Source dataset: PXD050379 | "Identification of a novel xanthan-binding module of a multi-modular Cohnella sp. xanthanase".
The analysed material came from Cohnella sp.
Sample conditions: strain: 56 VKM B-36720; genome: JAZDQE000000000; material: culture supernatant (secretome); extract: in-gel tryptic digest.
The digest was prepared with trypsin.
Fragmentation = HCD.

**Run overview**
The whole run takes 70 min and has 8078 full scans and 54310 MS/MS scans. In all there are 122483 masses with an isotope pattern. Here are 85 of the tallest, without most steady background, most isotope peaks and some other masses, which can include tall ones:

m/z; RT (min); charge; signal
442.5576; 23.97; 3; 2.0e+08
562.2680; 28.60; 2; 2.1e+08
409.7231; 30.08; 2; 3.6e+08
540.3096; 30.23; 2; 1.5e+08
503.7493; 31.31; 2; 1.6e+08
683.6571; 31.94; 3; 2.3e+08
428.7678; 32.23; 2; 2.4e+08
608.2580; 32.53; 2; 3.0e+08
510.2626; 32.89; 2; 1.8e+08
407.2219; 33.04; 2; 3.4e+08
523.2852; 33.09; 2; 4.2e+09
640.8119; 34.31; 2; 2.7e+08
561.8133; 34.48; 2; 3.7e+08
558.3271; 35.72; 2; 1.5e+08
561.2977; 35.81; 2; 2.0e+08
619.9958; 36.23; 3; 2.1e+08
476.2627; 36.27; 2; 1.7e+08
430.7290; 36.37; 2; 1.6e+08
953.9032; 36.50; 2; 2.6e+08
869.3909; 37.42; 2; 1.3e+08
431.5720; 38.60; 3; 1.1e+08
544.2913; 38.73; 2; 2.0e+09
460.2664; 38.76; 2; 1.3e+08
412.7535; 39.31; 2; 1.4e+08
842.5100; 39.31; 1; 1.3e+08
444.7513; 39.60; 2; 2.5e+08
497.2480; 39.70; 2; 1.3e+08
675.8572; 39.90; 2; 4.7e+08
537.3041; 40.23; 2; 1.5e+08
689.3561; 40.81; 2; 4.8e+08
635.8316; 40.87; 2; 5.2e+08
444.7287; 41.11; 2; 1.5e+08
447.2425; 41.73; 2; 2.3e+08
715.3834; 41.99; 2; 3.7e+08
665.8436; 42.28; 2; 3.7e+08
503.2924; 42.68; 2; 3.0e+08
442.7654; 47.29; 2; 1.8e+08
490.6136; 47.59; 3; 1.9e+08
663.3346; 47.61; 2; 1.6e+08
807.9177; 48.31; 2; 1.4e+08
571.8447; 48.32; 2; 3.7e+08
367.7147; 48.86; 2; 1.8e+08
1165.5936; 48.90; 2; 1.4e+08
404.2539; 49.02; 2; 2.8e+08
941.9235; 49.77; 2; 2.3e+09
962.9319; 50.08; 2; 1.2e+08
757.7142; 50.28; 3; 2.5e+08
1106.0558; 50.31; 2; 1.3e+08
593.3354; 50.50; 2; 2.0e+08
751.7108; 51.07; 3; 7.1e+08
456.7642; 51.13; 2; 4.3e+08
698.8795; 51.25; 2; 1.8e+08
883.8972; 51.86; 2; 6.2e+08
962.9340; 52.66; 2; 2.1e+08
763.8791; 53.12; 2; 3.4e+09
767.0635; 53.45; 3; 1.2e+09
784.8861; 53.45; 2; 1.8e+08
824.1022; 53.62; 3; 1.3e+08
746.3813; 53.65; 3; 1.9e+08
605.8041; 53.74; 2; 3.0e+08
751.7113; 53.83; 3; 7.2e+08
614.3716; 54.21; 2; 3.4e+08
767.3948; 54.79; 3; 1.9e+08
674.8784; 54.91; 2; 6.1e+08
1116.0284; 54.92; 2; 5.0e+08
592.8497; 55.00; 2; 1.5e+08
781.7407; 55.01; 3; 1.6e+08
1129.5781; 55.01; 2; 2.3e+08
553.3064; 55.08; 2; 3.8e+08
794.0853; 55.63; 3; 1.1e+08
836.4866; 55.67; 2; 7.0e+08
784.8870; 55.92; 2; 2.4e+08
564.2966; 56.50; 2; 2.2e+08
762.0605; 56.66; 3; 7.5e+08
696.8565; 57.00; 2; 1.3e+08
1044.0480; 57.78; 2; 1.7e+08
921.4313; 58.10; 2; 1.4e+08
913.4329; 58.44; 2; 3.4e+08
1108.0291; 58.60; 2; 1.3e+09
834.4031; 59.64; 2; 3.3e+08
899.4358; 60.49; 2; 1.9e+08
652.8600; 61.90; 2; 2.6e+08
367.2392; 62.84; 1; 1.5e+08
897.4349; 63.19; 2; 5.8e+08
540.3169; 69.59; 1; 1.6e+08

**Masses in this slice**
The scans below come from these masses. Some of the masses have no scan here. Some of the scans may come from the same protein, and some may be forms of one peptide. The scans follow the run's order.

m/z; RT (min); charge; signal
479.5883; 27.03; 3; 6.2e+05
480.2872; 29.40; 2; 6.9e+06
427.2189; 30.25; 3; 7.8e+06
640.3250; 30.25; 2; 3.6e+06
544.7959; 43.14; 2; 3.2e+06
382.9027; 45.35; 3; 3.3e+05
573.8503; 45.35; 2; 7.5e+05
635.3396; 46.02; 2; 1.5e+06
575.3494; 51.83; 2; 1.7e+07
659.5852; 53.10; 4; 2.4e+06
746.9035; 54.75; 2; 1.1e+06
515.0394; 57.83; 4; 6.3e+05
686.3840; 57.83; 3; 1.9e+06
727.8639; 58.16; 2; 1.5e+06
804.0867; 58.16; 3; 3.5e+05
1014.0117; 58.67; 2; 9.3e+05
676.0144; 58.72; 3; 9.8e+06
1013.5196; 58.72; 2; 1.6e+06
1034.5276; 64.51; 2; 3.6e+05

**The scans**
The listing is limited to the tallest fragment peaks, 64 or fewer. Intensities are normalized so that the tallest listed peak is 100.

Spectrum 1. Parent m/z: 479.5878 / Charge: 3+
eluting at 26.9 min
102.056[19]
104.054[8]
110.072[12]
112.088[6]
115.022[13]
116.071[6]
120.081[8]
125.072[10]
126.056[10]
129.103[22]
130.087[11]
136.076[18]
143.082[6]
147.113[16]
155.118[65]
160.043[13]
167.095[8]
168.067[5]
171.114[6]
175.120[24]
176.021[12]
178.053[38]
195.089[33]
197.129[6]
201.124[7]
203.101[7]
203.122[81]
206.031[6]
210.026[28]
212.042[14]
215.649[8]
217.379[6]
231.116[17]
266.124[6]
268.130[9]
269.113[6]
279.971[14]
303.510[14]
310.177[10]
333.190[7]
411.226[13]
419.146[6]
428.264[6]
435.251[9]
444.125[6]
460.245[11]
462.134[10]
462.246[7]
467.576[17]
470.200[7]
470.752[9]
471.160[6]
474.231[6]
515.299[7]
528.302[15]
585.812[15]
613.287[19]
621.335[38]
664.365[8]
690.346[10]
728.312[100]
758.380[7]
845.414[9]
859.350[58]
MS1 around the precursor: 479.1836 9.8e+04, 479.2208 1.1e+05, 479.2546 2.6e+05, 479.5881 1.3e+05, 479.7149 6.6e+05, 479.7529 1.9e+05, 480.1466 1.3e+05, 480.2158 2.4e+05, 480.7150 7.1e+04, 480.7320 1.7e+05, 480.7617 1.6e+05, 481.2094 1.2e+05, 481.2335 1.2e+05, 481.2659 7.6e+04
Labelled peaks: 175.120 -> y1 | 215.649 -> y3++ | 435.251 -> y7++ | 528.302 -> y9++ | 585.812 -> y10++ | 621.335 -> y11++ | 460.245 -> y12+++ | 195.089 -> b2 | 266.124 -> b3 | 167.095 -> a2 | 110.072 -> immonium H | 112.088 -> immonium R-NH3
Suggested sequence: GHADSVPVQDVRR isolated at M+1
ID confidence: 99%
Other contenders: none

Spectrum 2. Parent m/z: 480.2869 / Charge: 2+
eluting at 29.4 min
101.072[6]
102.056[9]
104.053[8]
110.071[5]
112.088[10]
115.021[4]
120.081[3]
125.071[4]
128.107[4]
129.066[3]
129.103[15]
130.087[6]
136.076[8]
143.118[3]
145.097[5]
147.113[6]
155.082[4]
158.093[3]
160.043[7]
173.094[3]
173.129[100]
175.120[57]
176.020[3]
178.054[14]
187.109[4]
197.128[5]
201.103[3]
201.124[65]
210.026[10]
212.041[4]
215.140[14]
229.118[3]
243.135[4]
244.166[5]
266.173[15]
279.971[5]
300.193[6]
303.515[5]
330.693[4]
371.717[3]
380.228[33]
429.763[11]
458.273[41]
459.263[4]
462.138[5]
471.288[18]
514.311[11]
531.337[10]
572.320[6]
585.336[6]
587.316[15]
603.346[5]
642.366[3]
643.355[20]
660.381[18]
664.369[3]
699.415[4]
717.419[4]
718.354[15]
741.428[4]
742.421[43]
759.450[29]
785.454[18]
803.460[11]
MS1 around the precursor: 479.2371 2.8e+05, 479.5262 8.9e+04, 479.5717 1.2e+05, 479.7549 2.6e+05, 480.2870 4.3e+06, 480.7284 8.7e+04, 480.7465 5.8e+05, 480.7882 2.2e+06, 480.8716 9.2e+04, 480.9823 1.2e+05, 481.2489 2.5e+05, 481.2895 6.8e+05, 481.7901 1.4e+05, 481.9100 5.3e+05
Labelled peaks: 175.120 -> y1 | 531.337 -> y4 | 266.173 -> y4++ | 660.381 -> y5 | 330.693 -> y5++ | 759.450 -> y6 | 380.228 -> y6++ | 429.763 -> y7++ | 201.124 -> b2 | 300.193 -> b3 | 785.454 -> b7 | 158.093 -> y1-NH3 | 514.311 -> y4-NH3 | 642.366 -> y5-H2O | 643.355 -> y5-NH3 | 742.421 -> y6-NH3 | 371.717 -> y6-NH3++ | 173.129 -> a2 | 229.118 -> VE internal | 102.056 -> immonium E | 112.088 -> immonium R-NH3
Suggested sequence: TVVESLRR
ID confidence: 99%
Other contenders: none

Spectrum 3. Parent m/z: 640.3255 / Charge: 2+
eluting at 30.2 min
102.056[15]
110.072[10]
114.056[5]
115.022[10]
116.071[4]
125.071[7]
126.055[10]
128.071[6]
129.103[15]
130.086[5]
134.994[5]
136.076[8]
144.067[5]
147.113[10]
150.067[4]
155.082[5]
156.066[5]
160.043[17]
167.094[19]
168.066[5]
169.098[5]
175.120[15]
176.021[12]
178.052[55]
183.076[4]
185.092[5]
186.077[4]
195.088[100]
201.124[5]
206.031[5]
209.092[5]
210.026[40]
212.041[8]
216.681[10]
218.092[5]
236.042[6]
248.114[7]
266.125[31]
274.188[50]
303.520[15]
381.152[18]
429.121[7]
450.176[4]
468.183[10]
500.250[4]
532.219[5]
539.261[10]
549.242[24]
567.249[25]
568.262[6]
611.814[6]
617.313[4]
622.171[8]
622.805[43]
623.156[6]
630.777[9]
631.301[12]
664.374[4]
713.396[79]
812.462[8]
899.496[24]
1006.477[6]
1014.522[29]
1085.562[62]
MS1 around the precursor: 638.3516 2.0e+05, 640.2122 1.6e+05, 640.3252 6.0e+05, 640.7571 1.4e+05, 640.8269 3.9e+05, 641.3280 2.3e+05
Labelled peaks: 175.120 -> y1 | 274.188 -> y2 | 713.396 -> y6 | 812.462 -> y7 | 899.496 -> y8 | 1014.522 -> y9 | 1085.562 -> y10 | 611.814 -> y11++ | 195.088 -> b2 | 266.125 -> b3 | 381.152 -> b4 | 468.183 -> b5 | 567.249 -> b6 | 500.250 -> y4-NH3 | 248.114 -> b3-H2O | 450.176 -> b5-H2O | 549.242 -> b6-H2O | 167.094 -> a2 | 539.261 -> a6 | 110.072 -> immonium H
Suggested sequence: GHADSVPVQDVR
ID confidence: 99%
Other contenders: none

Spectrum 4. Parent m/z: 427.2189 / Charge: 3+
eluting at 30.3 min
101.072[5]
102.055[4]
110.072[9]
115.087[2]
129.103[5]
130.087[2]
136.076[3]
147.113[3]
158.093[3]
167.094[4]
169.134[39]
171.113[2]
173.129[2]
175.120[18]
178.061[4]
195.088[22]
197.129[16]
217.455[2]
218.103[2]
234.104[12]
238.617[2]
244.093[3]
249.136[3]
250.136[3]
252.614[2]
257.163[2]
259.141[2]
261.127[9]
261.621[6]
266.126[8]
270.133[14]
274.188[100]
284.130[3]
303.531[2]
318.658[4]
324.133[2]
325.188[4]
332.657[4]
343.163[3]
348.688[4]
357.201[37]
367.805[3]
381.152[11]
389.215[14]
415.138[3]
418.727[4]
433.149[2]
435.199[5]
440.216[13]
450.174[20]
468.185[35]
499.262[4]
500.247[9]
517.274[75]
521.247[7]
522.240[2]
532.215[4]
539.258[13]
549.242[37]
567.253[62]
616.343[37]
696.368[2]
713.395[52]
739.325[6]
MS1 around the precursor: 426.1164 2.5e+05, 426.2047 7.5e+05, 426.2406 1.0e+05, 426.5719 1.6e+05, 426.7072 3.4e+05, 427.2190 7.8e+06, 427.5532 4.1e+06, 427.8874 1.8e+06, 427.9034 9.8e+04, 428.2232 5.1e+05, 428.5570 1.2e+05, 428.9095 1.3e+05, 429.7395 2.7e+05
Same neutral mass as scan 3, in a different charge state and at about the same time. The peaks in common include scan 3's b2, b3, b4, b5, b6, y1, y2 and y6.
Labelled peaks: 175.120 -> y1 | 274.188 -> y2 | 389.215 -> y3 | 517.274 -> y4 | 259.141 -> y4++ | 616.343 -> y5 | 713.395 -> y6 | 357.201 -> y6++ | 195.088 -> b2 | 266.126 -> b3 | 381.152 -> b4 | 468.185 -> b5 | 567.253 -> b6 | 284.130 -> b6++ | 332.657 -> b7++ | 158.093 -> y1-NH3 | 257.163 -> y2-NH3 | 499.262 -> y4-H2O | 500.247 -> y4-NH3 | 250.136 -> y4-H2O++ | 696.368 -> y6-NH3 | 348.688 -> y6-NH3++ | 450.174 -> b5-H2O | 549.242 -> b6-H2O | 167.094 -> a2 | 539.258 -> a6 | 169.134 -> VP-CO internal | 197.129 -> VP internal | 244.093 -> QD internal | 324.133 -> HAD internal | 325.188 -> PVQ internal | 343.163 -> VQD internal | 440.216 -> PVQD internal | 101.072 -> immonium Q | 110.072 -> immonium H
Suggested sequence: GHADSVPVQDVR
ID confidence: 99%
Other contenders: none

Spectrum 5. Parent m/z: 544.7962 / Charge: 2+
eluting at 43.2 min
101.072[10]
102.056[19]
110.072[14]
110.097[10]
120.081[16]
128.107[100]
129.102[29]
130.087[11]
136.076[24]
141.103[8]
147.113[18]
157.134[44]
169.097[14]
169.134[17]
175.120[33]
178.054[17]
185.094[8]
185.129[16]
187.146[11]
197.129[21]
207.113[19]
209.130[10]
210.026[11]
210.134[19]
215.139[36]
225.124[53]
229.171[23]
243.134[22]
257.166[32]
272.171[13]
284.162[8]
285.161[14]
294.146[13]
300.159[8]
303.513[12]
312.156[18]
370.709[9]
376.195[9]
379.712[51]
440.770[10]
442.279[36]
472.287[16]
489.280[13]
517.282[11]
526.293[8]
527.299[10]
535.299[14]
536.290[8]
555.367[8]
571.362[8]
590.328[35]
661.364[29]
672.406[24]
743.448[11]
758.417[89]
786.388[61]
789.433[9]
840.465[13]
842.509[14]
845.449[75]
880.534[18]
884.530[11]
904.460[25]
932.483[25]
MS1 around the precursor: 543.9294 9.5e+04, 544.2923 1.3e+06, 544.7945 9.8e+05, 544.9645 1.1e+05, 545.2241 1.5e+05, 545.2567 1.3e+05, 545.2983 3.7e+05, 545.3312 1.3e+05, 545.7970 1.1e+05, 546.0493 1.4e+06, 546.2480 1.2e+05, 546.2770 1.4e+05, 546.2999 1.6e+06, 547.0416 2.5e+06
Labelled peaks: 175.120 -> y1 | 442.279 -> y4 | 555.367 -> y5 | 789.433 -> y7 | 904.460 -> y8 | 185.129 -> b2 | 300.159 -> b3 | 157.134 -> a2
Suggested sequence: AIDAM[Dioxidation]IPIGR
ID confidence: 40%
Other contenders: anything else (prob. 60%)

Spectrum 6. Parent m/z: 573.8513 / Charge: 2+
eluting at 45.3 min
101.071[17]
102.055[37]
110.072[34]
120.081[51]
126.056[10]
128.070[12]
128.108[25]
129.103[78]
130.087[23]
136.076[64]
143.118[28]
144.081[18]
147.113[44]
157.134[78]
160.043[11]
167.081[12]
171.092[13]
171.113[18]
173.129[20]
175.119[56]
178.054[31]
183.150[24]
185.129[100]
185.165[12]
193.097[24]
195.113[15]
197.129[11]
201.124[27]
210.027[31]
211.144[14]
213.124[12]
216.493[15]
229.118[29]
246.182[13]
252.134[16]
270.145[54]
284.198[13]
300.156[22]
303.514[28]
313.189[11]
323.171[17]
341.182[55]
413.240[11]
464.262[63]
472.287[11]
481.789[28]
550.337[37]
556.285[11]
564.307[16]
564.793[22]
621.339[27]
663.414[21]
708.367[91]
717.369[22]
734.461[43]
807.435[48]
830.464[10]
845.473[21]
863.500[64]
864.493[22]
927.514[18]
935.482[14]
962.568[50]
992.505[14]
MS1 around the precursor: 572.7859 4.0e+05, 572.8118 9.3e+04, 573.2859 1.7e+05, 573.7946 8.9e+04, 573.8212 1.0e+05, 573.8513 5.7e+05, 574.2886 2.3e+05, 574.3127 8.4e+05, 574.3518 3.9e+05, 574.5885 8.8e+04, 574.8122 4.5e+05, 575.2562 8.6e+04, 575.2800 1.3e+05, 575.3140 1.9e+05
Labelled peaks: 147.113 -> y1 | 550.337 -> y5 | 663.414 -> y6 | 734.461 -> y7 | 863.500 -> y8 | 962.568 -> y9 | 481.789 -> y9++ | 185.129 -> b2 | 284.198 -> b3 | 413.240 -> b4 | 129.103 -> y1-H2O | 130.087 -> y1-NH3 | 157.134 -> a2 | 300.156 -> VEA internal | 313.189 -> AIGA internal | 102.055 -> immonium E | 120.081 -> immonium F
Suggested sequence: ALVEAIGAFKK
ID confidence: 99%
Other contenders: none

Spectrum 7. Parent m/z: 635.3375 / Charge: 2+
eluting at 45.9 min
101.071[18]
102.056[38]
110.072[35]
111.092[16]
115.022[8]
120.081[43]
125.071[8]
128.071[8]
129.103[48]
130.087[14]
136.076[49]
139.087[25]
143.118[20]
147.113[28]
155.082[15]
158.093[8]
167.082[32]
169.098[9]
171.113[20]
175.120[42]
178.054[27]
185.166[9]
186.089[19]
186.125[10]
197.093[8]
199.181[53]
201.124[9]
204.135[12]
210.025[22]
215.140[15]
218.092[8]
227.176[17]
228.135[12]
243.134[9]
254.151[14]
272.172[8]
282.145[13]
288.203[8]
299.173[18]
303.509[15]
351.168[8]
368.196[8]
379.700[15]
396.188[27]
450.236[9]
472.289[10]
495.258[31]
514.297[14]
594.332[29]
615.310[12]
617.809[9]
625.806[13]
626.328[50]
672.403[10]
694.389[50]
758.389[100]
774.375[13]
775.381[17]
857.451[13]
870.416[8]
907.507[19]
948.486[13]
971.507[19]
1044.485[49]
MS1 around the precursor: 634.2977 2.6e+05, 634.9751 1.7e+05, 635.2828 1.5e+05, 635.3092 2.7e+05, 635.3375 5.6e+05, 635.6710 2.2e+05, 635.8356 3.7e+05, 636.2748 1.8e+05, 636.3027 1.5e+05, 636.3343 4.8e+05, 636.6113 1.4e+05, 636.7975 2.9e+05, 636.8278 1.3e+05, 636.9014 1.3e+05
Labelled peaks: 175.120 -> y1 | 514.297 -> y4 | 758.389 -> y6 | 379.700 -> y6++ | 857.451 -> y7 | 971.507 -> y8 | 186.089 -> b2 | 299.173 -> b3 | 694.389 -> y6-CH4SO | 907.507 -> y8-CH4SO | 282.145 -> b3-NH3 | 396.188 -> b4-NH3 | 495.258 -> b5-NH3 | 948.486 -> b9-H2O | 101.071 -> a1 | 158.093 -> a2 | 626.328 -> prec-H2O++ | 102.056 -> immonium E
Suggested sequence: QGINVPM[Oxidation]PLER
ID confidence: 99%
Other contenders: none

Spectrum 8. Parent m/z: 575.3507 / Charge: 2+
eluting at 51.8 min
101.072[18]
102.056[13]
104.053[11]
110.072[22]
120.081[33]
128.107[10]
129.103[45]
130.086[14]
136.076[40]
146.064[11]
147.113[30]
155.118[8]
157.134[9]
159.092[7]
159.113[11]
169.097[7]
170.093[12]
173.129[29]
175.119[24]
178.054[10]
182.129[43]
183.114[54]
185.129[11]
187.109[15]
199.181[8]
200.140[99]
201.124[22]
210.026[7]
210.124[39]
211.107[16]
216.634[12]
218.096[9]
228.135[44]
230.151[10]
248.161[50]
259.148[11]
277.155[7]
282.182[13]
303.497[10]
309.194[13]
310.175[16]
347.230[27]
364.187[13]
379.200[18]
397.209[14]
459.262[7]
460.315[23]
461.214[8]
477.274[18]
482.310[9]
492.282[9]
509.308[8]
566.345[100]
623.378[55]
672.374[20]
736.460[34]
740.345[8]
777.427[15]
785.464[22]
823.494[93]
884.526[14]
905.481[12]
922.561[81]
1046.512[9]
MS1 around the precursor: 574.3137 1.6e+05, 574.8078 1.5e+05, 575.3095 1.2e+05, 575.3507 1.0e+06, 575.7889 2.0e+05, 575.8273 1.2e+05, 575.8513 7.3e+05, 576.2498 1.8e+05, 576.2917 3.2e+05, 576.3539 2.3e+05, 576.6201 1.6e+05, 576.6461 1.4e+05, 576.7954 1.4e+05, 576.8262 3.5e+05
Labelled peaks: 147.113 -> y1 | 248.161 -> y2 | 347.230 -> y3 | 460.315 -> y4 | 623.378 -> y5 | 736.460 -> y6 | 823.494 -> y7 | 922.561 -> y8 | 228.135 -> b2 | 129.103 -> y1-H2O | 130.086 -> y1-NH3 | 230.151 -> y2-H2O | 210.124 -> b2-H2O | 211.107 -> b2-NH3 | 309.194 -> b3-H2O | 310.175 -> b3-NH3 | 397.209 -> b4-NH3 | 509.308 -> b5-H2O | 672.374 -> b6-H2O | 785.464 -> b7-H2O | 884.526 -> b8-H2O | 101.072 -> a1 | 200.140 -> a2 | 566.345 -> prec-H2O++ | 159.113 -> VS-CO internal | 169.097 -> VS-H2O internal | 173.129 -> SL-CO internal | 183.114 -> SL-H2O internal | 187.109 -> VS internal | 201.124 -> SL internal | 277.155 -> LY internal | 364.187 -> SLY internal | 477.274 -> SLYL internal | 136.076 -> immonium Y
Suggested sequence: QVVSLYLVTK
ID confidence: 65%
Other contenders: QVVSLYIVTK (prob. 30%)

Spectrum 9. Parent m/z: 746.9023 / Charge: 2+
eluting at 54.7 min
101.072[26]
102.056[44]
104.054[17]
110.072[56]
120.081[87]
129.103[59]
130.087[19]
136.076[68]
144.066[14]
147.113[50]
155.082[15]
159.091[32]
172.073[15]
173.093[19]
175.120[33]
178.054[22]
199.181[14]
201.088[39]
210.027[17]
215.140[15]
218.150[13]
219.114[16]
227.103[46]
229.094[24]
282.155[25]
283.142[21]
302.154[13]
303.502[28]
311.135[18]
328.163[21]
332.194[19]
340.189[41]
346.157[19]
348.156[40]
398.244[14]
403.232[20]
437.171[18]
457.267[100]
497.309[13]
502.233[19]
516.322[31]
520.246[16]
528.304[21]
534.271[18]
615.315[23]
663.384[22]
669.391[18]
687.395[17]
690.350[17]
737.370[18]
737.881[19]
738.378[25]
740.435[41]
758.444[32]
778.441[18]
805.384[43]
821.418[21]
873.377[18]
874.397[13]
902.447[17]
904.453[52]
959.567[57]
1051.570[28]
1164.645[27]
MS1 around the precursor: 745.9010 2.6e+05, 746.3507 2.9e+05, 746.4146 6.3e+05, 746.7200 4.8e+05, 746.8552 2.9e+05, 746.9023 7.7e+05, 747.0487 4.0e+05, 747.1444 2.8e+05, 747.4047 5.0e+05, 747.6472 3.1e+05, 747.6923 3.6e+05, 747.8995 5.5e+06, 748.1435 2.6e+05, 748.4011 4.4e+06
Labelled peaks: 147.113 -> y1 | 332.194 -> y3 | 516.322 -> y5 | 778.441 -> y7 | 1051.570 -> y9 | 1164.645 -> y10 | 172.073 -> b2 | 229.094 -> b3 | 328.163 -> b4 | 129.103 -> y1-H2O | 130.087 -> y1-NH3 | 311.135 -> b4-NH3 | 101.072 -> immonium Q | 136.076 -> immonium Y
Suggested sequence: GNGVIC[Carbamidomethyl]IYVAIGQK isolated at M+1
ID confidence: 98%
Other contenders: none

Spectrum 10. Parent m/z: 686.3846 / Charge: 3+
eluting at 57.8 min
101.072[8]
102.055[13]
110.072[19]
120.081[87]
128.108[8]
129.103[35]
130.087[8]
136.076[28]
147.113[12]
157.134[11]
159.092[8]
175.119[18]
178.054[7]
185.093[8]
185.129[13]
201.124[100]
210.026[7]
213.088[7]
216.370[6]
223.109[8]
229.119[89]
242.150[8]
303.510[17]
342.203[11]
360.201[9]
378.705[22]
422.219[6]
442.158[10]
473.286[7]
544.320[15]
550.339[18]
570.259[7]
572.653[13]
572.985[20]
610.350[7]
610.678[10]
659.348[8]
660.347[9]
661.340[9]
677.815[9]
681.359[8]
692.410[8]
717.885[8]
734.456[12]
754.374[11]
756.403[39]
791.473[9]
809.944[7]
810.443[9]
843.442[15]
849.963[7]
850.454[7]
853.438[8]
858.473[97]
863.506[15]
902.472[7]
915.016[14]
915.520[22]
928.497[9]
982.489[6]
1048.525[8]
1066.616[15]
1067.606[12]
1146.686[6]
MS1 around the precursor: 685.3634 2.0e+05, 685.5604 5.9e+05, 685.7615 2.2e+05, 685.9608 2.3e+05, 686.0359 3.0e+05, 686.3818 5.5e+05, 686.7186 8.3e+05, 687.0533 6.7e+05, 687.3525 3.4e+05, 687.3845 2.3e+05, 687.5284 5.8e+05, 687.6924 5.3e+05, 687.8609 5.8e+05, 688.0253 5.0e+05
Against scan 6, this peptide measures about 910.44 Da heavier. Recurring here: scan 6's y1, y5, y7 and y8.
Labelled peaks: 147.113 -> y1 | 550.339 -> y5 | 734.456 -> y7 | 863.506 -> y8 | 1146.686 -> y11 | 809.944 -> y15++ | 858.473 -> y16++ | 572.653 -> y16+++ | 915.016 -> y17++ | 610.350 -> y17+++ | 229.119 -> b2 | 342.203 -> b3 | 982.489 -> b9 | 129.103 -> y1-H2O | 130.087 -> y1-NH3 | 849.963 -> y16-NH3++ | 201.124 -> a2 | 157.134 -> AL-CO internal | 185.093 -> PD-CO internal | 185.129 -> AL internal | 213.088 -> PD internal | 242.150 -> AIG internal | 442.158 -> PDND internal | 102.055 -> immonium E | 120.081 -> immonium F | 572.985 -> y16+++ 13C | 810.443 -> y15++ 13C | 915.520 -> y17++ 13C
Suggested sequence: DILPDNDKALVEAIGAFKK
ID confidence: 99%
Other contenders: none

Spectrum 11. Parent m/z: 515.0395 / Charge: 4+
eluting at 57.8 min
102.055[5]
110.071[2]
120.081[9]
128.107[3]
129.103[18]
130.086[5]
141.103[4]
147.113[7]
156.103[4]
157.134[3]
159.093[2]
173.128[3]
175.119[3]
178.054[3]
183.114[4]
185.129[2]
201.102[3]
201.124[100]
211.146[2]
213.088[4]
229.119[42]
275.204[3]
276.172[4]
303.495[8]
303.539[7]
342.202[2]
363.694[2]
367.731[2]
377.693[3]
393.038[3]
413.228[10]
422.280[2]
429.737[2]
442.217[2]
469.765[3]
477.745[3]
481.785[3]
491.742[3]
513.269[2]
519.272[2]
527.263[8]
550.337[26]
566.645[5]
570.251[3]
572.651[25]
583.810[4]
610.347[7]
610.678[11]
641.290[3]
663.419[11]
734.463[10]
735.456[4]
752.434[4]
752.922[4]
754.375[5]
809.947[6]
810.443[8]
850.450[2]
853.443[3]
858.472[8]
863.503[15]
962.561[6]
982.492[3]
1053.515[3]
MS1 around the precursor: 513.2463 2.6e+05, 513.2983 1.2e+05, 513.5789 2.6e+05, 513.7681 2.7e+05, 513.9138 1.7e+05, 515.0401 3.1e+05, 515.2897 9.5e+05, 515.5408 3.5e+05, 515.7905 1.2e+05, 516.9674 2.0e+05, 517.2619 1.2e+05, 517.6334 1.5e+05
Same neutral mass as scan 10, at another charge and at about the same time. Shared peaks include that scan's y1, y5, y7, y8, y15++, y16++, y16+++ and y17+++.
Labelled peaks: 147.113 -> y1 | 275.204 -> y2 | 422.280 -> y3 | 550.337 -> y5 | 663.419 -> y6 | 734.463 -> y7 | 367.731 -> y7++ | 863.503 -> y8 | 962.561 -> y9 | 481.785 -> y9++ | 752.434 -> y14++ | 809.947 -> y15++ | 858.472 -> y16++ | 572.651 -> y16+++ | 429.737 -> y16++++ | 610.347 -> y17+++ | 229.119 -> b2 | 342.202 -> b3 | 982.492 -> b9 | 491.742 -> b9++ | 129.103 -> y1-H2O | 130.086 -> y1-NH3 | 201.124 -> a2 | 157.134 -> AL-CO internal | 185.129 -> AL internal | 211.146 -> LP internal | 213.088 -> PD internal | 276.172 -> FK internal | 570.251 -> PDNDK internal | 641.290 -> PDNDKA internal | 102.055 -> immonium E | 120.081 -> immonium F | 610.678 -> y17+++ 13C | 810.443 -> y15++ 13C
Suggested sequence: DILPDNDKALVEAIGAFKK
ID confidence: 99%
Other contenders: none

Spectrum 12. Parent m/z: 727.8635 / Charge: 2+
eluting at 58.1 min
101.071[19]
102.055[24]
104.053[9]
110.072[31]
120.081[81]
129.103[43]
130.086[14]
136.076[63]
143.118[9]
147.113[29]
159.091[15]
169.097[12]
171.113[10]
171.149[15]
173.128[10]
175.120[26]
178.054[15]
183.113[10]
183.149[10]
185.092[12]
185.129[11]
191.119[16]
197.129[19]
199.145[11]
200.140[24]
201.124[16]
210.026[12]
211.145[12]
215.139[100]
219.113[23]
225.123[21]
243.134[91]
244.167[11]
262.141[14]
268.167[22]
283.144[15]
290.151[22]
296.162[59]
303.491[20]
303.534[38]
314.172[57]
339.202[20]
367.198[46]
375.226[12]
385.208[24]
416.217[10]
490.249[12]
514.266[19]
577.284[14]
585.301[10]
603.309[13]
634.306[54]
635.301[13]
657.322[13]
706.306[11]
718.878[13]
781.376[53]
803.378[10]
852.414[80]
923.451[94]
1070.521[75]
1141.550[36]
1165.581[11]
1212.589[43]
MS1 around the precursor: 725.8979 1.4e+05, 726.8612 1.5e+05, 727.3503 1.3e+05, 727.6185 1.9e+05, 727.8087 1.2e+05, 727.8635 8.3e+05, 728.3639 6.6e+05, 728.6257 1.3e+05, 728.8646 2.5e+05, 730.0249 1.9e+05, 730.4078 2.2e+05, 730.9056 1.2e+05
Labelled peaks: 147.113 -> y1 | 262.141 -> y2 | 375.226 -> y3 | 490.249 -> y4 | 577.284 -> y5 | 634.306 -> y6 | 781.376 -> y7 | 852.414 -> y8 | 923.451 -> y9 | 1070.521 -> y10 | 1141.550 -> y11 | 1212.589 -> y12 | 243.134 -> b2 | 314.172 -> b3 | 385.208 -> b4 | 603.309 -> b6 | 129.103 -> y1-H2O | 130.086 -> y1-NH3 | 225.123 -> b2-H2O | 296.162 -> b3-H2O | 367.198 -> b4-H2O | 514.266 -> b5-H2O | 585.301 -> b6-H2O | 102.055 -> a1 | 215.139 -> a2 | 185.129 -> LA internal | 191.119 -> AF-CO internal | 219.113 -> AF internal | 290.151 -> AAF internal | 120.081 -> immonium F
Suggested sequence: ELAAFAAFGSDLDK
ID confidence: 99%
Other contenders: none

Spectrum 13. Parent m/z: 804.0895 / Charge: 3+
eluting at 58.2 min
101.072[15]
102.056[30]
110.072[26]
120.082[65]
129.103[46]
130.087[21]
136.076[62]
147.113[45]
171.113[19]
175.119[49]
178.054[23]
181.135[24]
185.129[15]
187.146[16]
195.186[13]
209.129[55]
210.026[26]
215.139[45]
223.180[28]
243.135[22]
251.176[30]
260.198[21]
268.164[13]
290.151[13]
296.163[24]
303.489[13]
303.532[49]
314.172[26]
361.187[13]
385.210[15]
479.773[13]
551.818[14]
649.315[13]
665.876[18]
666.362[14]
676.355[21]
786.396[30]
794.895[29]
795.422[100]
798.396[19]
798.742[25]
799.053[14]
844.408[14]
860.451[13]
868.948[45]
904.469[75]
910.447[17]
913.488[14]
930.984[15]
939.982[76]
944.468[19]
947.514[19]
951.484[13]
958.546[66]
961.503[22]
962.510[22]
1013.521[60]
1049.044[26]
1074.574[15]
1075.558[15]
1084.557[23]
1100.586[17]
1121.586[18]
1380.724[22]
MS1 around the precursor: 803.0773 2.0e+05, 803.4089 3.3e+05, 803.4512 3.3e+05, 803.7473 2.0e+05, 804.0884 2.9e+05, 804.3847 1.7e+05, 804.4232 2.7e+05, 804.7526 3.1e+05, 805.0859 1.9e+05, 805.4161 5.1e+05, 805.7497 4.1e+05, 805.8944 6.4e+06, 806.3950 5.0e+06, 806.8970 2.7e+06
Against scan 12, this peptide measures about 955.53 Da heavier. The peaks in common include scan 12's b2, b3 and b4.
Labelled peaks: 175.119 -> y1 | 290.151 -> y2 | 551.818 -> y9++ | 665.876 -> y11++ | 795.422 -> y14++ | 868.948 -> y15++ | 904.469 -> y16++ | 939.982 -> y17++ | 1013.521 -> y18++ | 1049.044 -> y19++ | 1084.557 -> y20++ | 243.135 -> b2 | 314.172 -> b3 | 385.210 -> b4 | 786.396 -> y14-H2O++ | 860.451 -> y15-NH3++ | 930.984 -> y17-H2O++ | 1075.558 -> y20-H2O++ | 296.163 -> b3-H2O | 102.056 -> a1 | 215.139 -> a2 | 798.396 -> prec-NH3+++ | 185.129 -> LA internal | 361.187 -> AAFA internal | 101.072 -> immonium Q | 120.082 -> immonium F
Suggested sequence: ELAAFAAFGSDLDKVTQSRLDR
ID confidence: 99%
Other contenders: none

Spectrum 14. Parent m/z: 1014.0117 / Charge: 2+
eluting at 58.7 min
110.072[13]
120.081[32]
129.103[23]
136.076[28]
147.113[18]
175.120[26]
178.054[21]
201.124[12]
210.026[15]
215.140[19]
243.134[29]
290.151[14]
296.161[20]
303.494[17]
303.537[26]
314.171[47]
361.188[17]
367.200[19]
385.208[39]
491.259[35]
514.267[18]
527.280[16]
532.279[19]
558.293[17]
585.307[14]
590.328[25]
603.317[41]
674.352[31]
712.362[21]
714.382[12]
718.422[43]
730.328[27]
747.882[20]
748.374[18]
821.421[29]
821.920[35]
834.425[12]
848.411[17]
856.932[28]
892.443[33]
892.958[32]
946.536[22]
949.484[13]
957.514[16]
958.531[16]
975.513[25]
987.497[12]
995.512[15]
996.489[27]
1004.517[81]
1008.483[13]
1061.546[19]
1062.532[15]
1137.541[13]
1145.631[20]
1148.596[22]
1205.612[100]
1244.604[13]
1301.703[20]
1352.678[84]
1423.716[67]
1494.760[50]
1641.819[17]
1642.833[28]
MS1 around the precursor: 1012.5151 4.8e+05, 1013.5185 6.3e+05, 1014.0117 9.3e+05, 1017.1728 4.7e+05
Labelled peaks: 175.120 -> y1 | 491.259 -> y4 | 590.328 -> y5 | 718.422 -> y6 | 946.536 -> y8 | 1061.546 -> y9 | 1148.596 -> y10 | 1205.612 -> y11 | 1352.678 -> y12 | 1423.716 -> y13 | 712.362 -> y13++ | 1494.760 -> y14 | 747.882 -> y14++ | 1641.819 -> y15 | 856.932 -> y16++ | 892.443 -> y17++ | 243.134 -> b2 | 314.171 -> b3 | 385.208 -> b4 | 532.279 -> b5 | 603.317 -> b6 | 674.352 -> b7 | 821.421 -> b8 | 848.411 -> y16-NH3++ | 296.161 -> b3-H2O | 367.200 -> b4-H2O | 514.267 -> b5-H2O | 585.307 -> b6-H2O | 215.140 -> a2 | 1004.517 -> prec-H2O++ | 201.124 -> VT internal | 290.151 -> AAF internal | 361.188 -> AAFA internal | 120.081 -> immonium F | 1642.833 -> y15 13C
Suggested sequence: ELAAFAAFGSDLDKVTQSR isolated at M+1
ID confidence: 90%
Other contenders: none

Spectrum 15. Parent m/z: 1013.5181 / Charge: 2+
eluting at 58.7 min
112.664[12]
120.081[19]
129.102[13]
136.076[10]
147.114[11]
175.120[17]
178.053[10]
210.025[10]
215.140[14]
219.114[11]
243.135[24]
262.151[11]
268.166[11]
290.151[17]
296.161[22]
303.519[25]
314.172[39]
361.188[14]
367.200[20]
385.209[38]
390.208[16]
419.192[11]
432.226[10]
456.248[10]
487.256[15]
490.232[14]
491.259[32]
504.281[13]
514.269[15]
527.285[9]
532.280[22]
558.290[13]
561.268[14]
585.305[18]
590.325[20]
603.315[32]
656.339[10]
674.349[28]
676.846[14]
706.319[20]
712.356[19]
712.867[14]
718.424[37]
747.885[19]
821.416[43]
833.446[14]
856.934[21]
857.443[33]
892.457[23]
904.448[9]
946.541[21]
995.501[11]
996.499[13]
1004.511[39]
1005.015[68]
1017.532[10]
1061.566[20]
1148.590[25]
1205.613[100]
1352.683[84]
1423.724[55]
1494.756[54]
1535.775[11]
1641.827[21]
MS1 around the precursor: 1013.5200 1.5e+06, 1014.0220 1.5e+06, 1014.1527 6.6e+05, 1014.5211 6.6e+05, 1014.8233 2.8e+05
Relative to scan 13, this peptide measures about 384.23 Da lighter. The peaks in common include scan 13's b2, b3, b4 and y1. Shifted by that mass, divided by the ion's charge: scan 13's y15++ to 676.846 (y12++ here), y16++ to 712.356 (y13++ here), y17++ to 747.885 (y14++ here), y19++ to 856.934 (y16++ here), y20++ to 892.457 (y17++ here).
Labelled peaks: 175.120 -> y1 | 262.151 -> y2 | 390.208 -> y3 | 491.259 -> y4 | 590.325 -> y5 | 718.424 -> y6 | 833.446 -> y7 | 946.541 -> y8 | 1061.566 -> y9 | 1148.590 -> y10 | 1205.613 -> y11 | 1352.683 -> y12 | 676.846 -> y12++ | 1423.724 -> y13 | 712.356 -> y13++ | 1494.756 -> y14 | 747.885 -> y14++ | 1641.827 -> y15 | 856.934 -> y16++ | 892.457 -> y17++ | 243.135 -> b2 | 314.172 -> b3 | 385.209 -> b4 | 532.280 -> b5 | 603.315 -> b6 | 674.349 -> b7 | 821.416 -> b8 | 1535.775 -> b15 | 296.161 -> b3-H2O | 367.200 -> b4-H2O | 514.269 -> b5-H2O | 585.305 -> b6-H2O | 656.339 -> b7-H2O | 215.140 -> a2 | 504.281 -> a5 | 1004.511 -> prec-H2O++ | 1005.015 -> prec-NH3++ | 219.114 -> AF internal | 290.151 -> AAF internal | 361.188 -> AAFA internal | 120.081 -> immonium F | 857.443 -> y16++ 13C
Suggested sequence: ELAAFAAFGSDLDKVTQSR
ID confidence: 99%
Other contenders: none

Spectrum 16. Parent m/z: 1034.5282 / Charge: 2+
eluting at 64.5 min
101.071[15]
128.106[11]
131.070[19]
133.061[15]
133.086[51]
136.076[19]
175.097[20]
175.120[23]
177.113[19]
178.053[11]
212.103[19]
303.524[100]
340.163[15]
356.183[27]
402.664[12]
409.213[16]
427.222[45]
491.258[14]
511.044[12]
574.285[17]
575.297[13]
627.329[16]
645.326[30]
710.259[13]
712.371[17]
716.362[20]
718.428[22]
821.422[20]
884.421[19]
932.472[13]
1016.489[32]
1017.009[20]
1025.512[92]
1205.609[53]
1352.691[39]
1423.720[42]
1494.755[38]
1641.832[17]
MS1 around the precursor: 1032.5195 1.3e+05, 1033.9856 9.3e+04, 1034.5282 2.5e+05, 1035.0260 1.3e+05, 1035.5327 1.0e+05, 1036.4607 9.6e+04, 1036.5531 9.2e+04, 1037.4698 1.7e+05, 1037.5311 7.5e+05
Against scan 15, the neutral mass is about 42.02 Da heavier. Recurring here: that scan's y4, y6, y11, y12, y13, y13++, y14 and y15. Shifted by that mass: that scan's b3 to 356.183, b4 to 427.222, b6 to 645.326, b7 to 716.362.
Labelled peaks: 175.120 -> y1 | 491.258 -> y4 | 718.428 -> y6 | 1205.609 -> y11 | 1352.691 -> y12 | 1423.720 -> y13 | 712.371 -> y13++ | 1494.755 -> y14 | 1641.832 -> y15 | 821.422 -> y15++ | 356.183 -> b3 | 427.222 -> b4 | 574.285 -> b5 | 645.326 -> b6 | 716.362 -> b7 | 409.213 -> b4-H2O | 1025.512 -> prec-H2O++ | 101.071 -> immonium Q
Suggested sequence: [Acetyl]-ELAAFAAFGSDLDKVTQSR
ID confidence: 85%
Other contenders: anything else (prob. 15%)

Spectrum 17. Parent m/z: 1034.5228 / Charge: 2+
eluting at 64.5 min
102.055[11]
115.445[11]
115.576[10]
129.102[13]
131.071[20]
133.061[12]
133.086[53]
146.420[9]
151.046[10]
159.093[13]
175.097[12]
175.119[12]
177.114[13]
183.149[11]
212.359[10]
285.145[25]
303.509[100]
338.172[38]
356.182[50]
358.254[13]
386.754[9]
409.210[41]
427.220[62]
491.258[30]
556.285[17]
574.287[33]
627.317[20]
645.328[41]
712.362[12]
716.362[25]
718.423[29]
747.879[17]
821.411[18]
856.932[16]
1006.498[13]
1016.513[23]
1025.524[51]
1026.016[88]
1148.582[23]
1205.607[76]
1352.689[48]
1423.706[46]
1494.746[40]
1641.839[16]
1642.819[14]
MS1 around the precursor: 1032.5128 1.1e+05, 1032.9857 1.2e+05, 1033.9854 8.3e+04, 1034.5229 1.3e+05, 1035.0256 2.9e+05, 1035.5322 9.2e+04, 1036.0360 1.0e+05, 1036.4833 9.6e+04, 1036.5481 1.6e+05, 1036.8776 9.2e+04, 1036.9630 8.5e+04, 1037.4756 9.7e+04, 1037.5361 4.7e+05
Same precursor as scan 16 and at about the same time. Recurring here: that scan's y6, y11, y12, y13, y13++, y14, y15 and y15++.
Labelled peaks: 175.119 -> y1 | 491.258 -> y4 | 718.423 -> y6 | 1148.582 -> y10 | 1205.607 -> y11 | 1352.689 -> y12 | 1423.706 -> y13 | 712.362 -> y13++ | 1494.746 -> y14 | 747.879 -> y14++ | 1641.839 -> y15 | 821.411 -> y15++ | 856.932 -> y16++ | 285.145 -> b2 | 356.182 -> b3 | 427.220 -> b4 | 574.287 -> b5 | 645.328 -> b6 | 716.362 -> b7 | 338.172 -> b3-H2O | 409.210 -> b4-H2O | 556.285 -> b5-H2O | 627.317 -> b6-H2O | 1025.524 -> prec-H2O++ | 1026.016 -> prec-NH3++ | 102.055 -> immonium E
Suggested sequence: [Acetyl]-ELAAFAAFGSDLDKVTQSR
ID confidence: 75%
Other contenders: anything else (prob. 25%)

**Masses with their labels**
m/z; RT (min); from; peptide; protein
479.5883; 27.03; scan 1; GHADSVPVQDVRR isolated at M+1; atpA
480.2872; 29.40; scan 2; TVVESLRR; atpA
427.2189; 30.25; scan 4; GHADSVPVQDVR; atpA
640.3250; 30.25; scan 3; GHADSVPVQDVR; atpA
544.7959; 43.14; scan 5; AIDAM[Dioxidation]IPIGR (only a guess); atpA, if the peptide is right
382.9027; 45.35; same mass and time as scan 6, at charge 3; ALVEAIGAFKK; atpA
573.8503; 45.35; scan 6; ALVEAIGAFKK; atpA
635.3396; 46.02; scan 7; QGINVPM[Oxidation]PLER; atpA
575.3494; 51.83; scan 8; QVVSLYLVTK (I or L uncertain); atpA
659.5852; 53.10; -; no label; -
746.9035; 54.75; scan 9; GNGVIC[Carbamidomethyl]IYVAIGQK isolated at M+1; atpA
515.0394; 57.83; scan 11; DILPDNDKALVEAIGAFKK; atpA
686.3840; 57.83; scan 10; DILPDNDKALVEAIGAFKK; atpA
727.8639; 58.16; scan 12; ELAAFAAFGSDLDK; atpA
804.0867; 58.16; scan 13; ELAAFAAFGSDLDKVTQSRLDR; atpA
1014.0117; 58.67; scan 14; ELAAFAAFGSDLDKVTQSR isolated at M+1; atpA
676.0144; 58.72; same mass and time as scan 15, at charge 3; ELAAFAAFGSDLDKVTQSR; atpA
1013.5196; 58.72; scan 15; ELAAFAAFGSDLDKVTQSR; atpA
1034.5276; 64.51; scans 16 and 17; [Acetyl]-ELAAFAAFGSDLDKVTQSR; atpA

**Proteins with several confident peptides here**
- Scans 1, 2, 3, 4, 6, 7, 8, 9, 10, 11, 12, 13, 14, 15 and 16: 11 peptides of ATP synthase subunit alpha (atpA, A0ABT6TVB1, Cohnella hashimotonis). These scans cover residues 188-201, 207-214, 391-412, 422-455 and 480-498 of its 504 residues. Scans 5 and 17 may belong here too.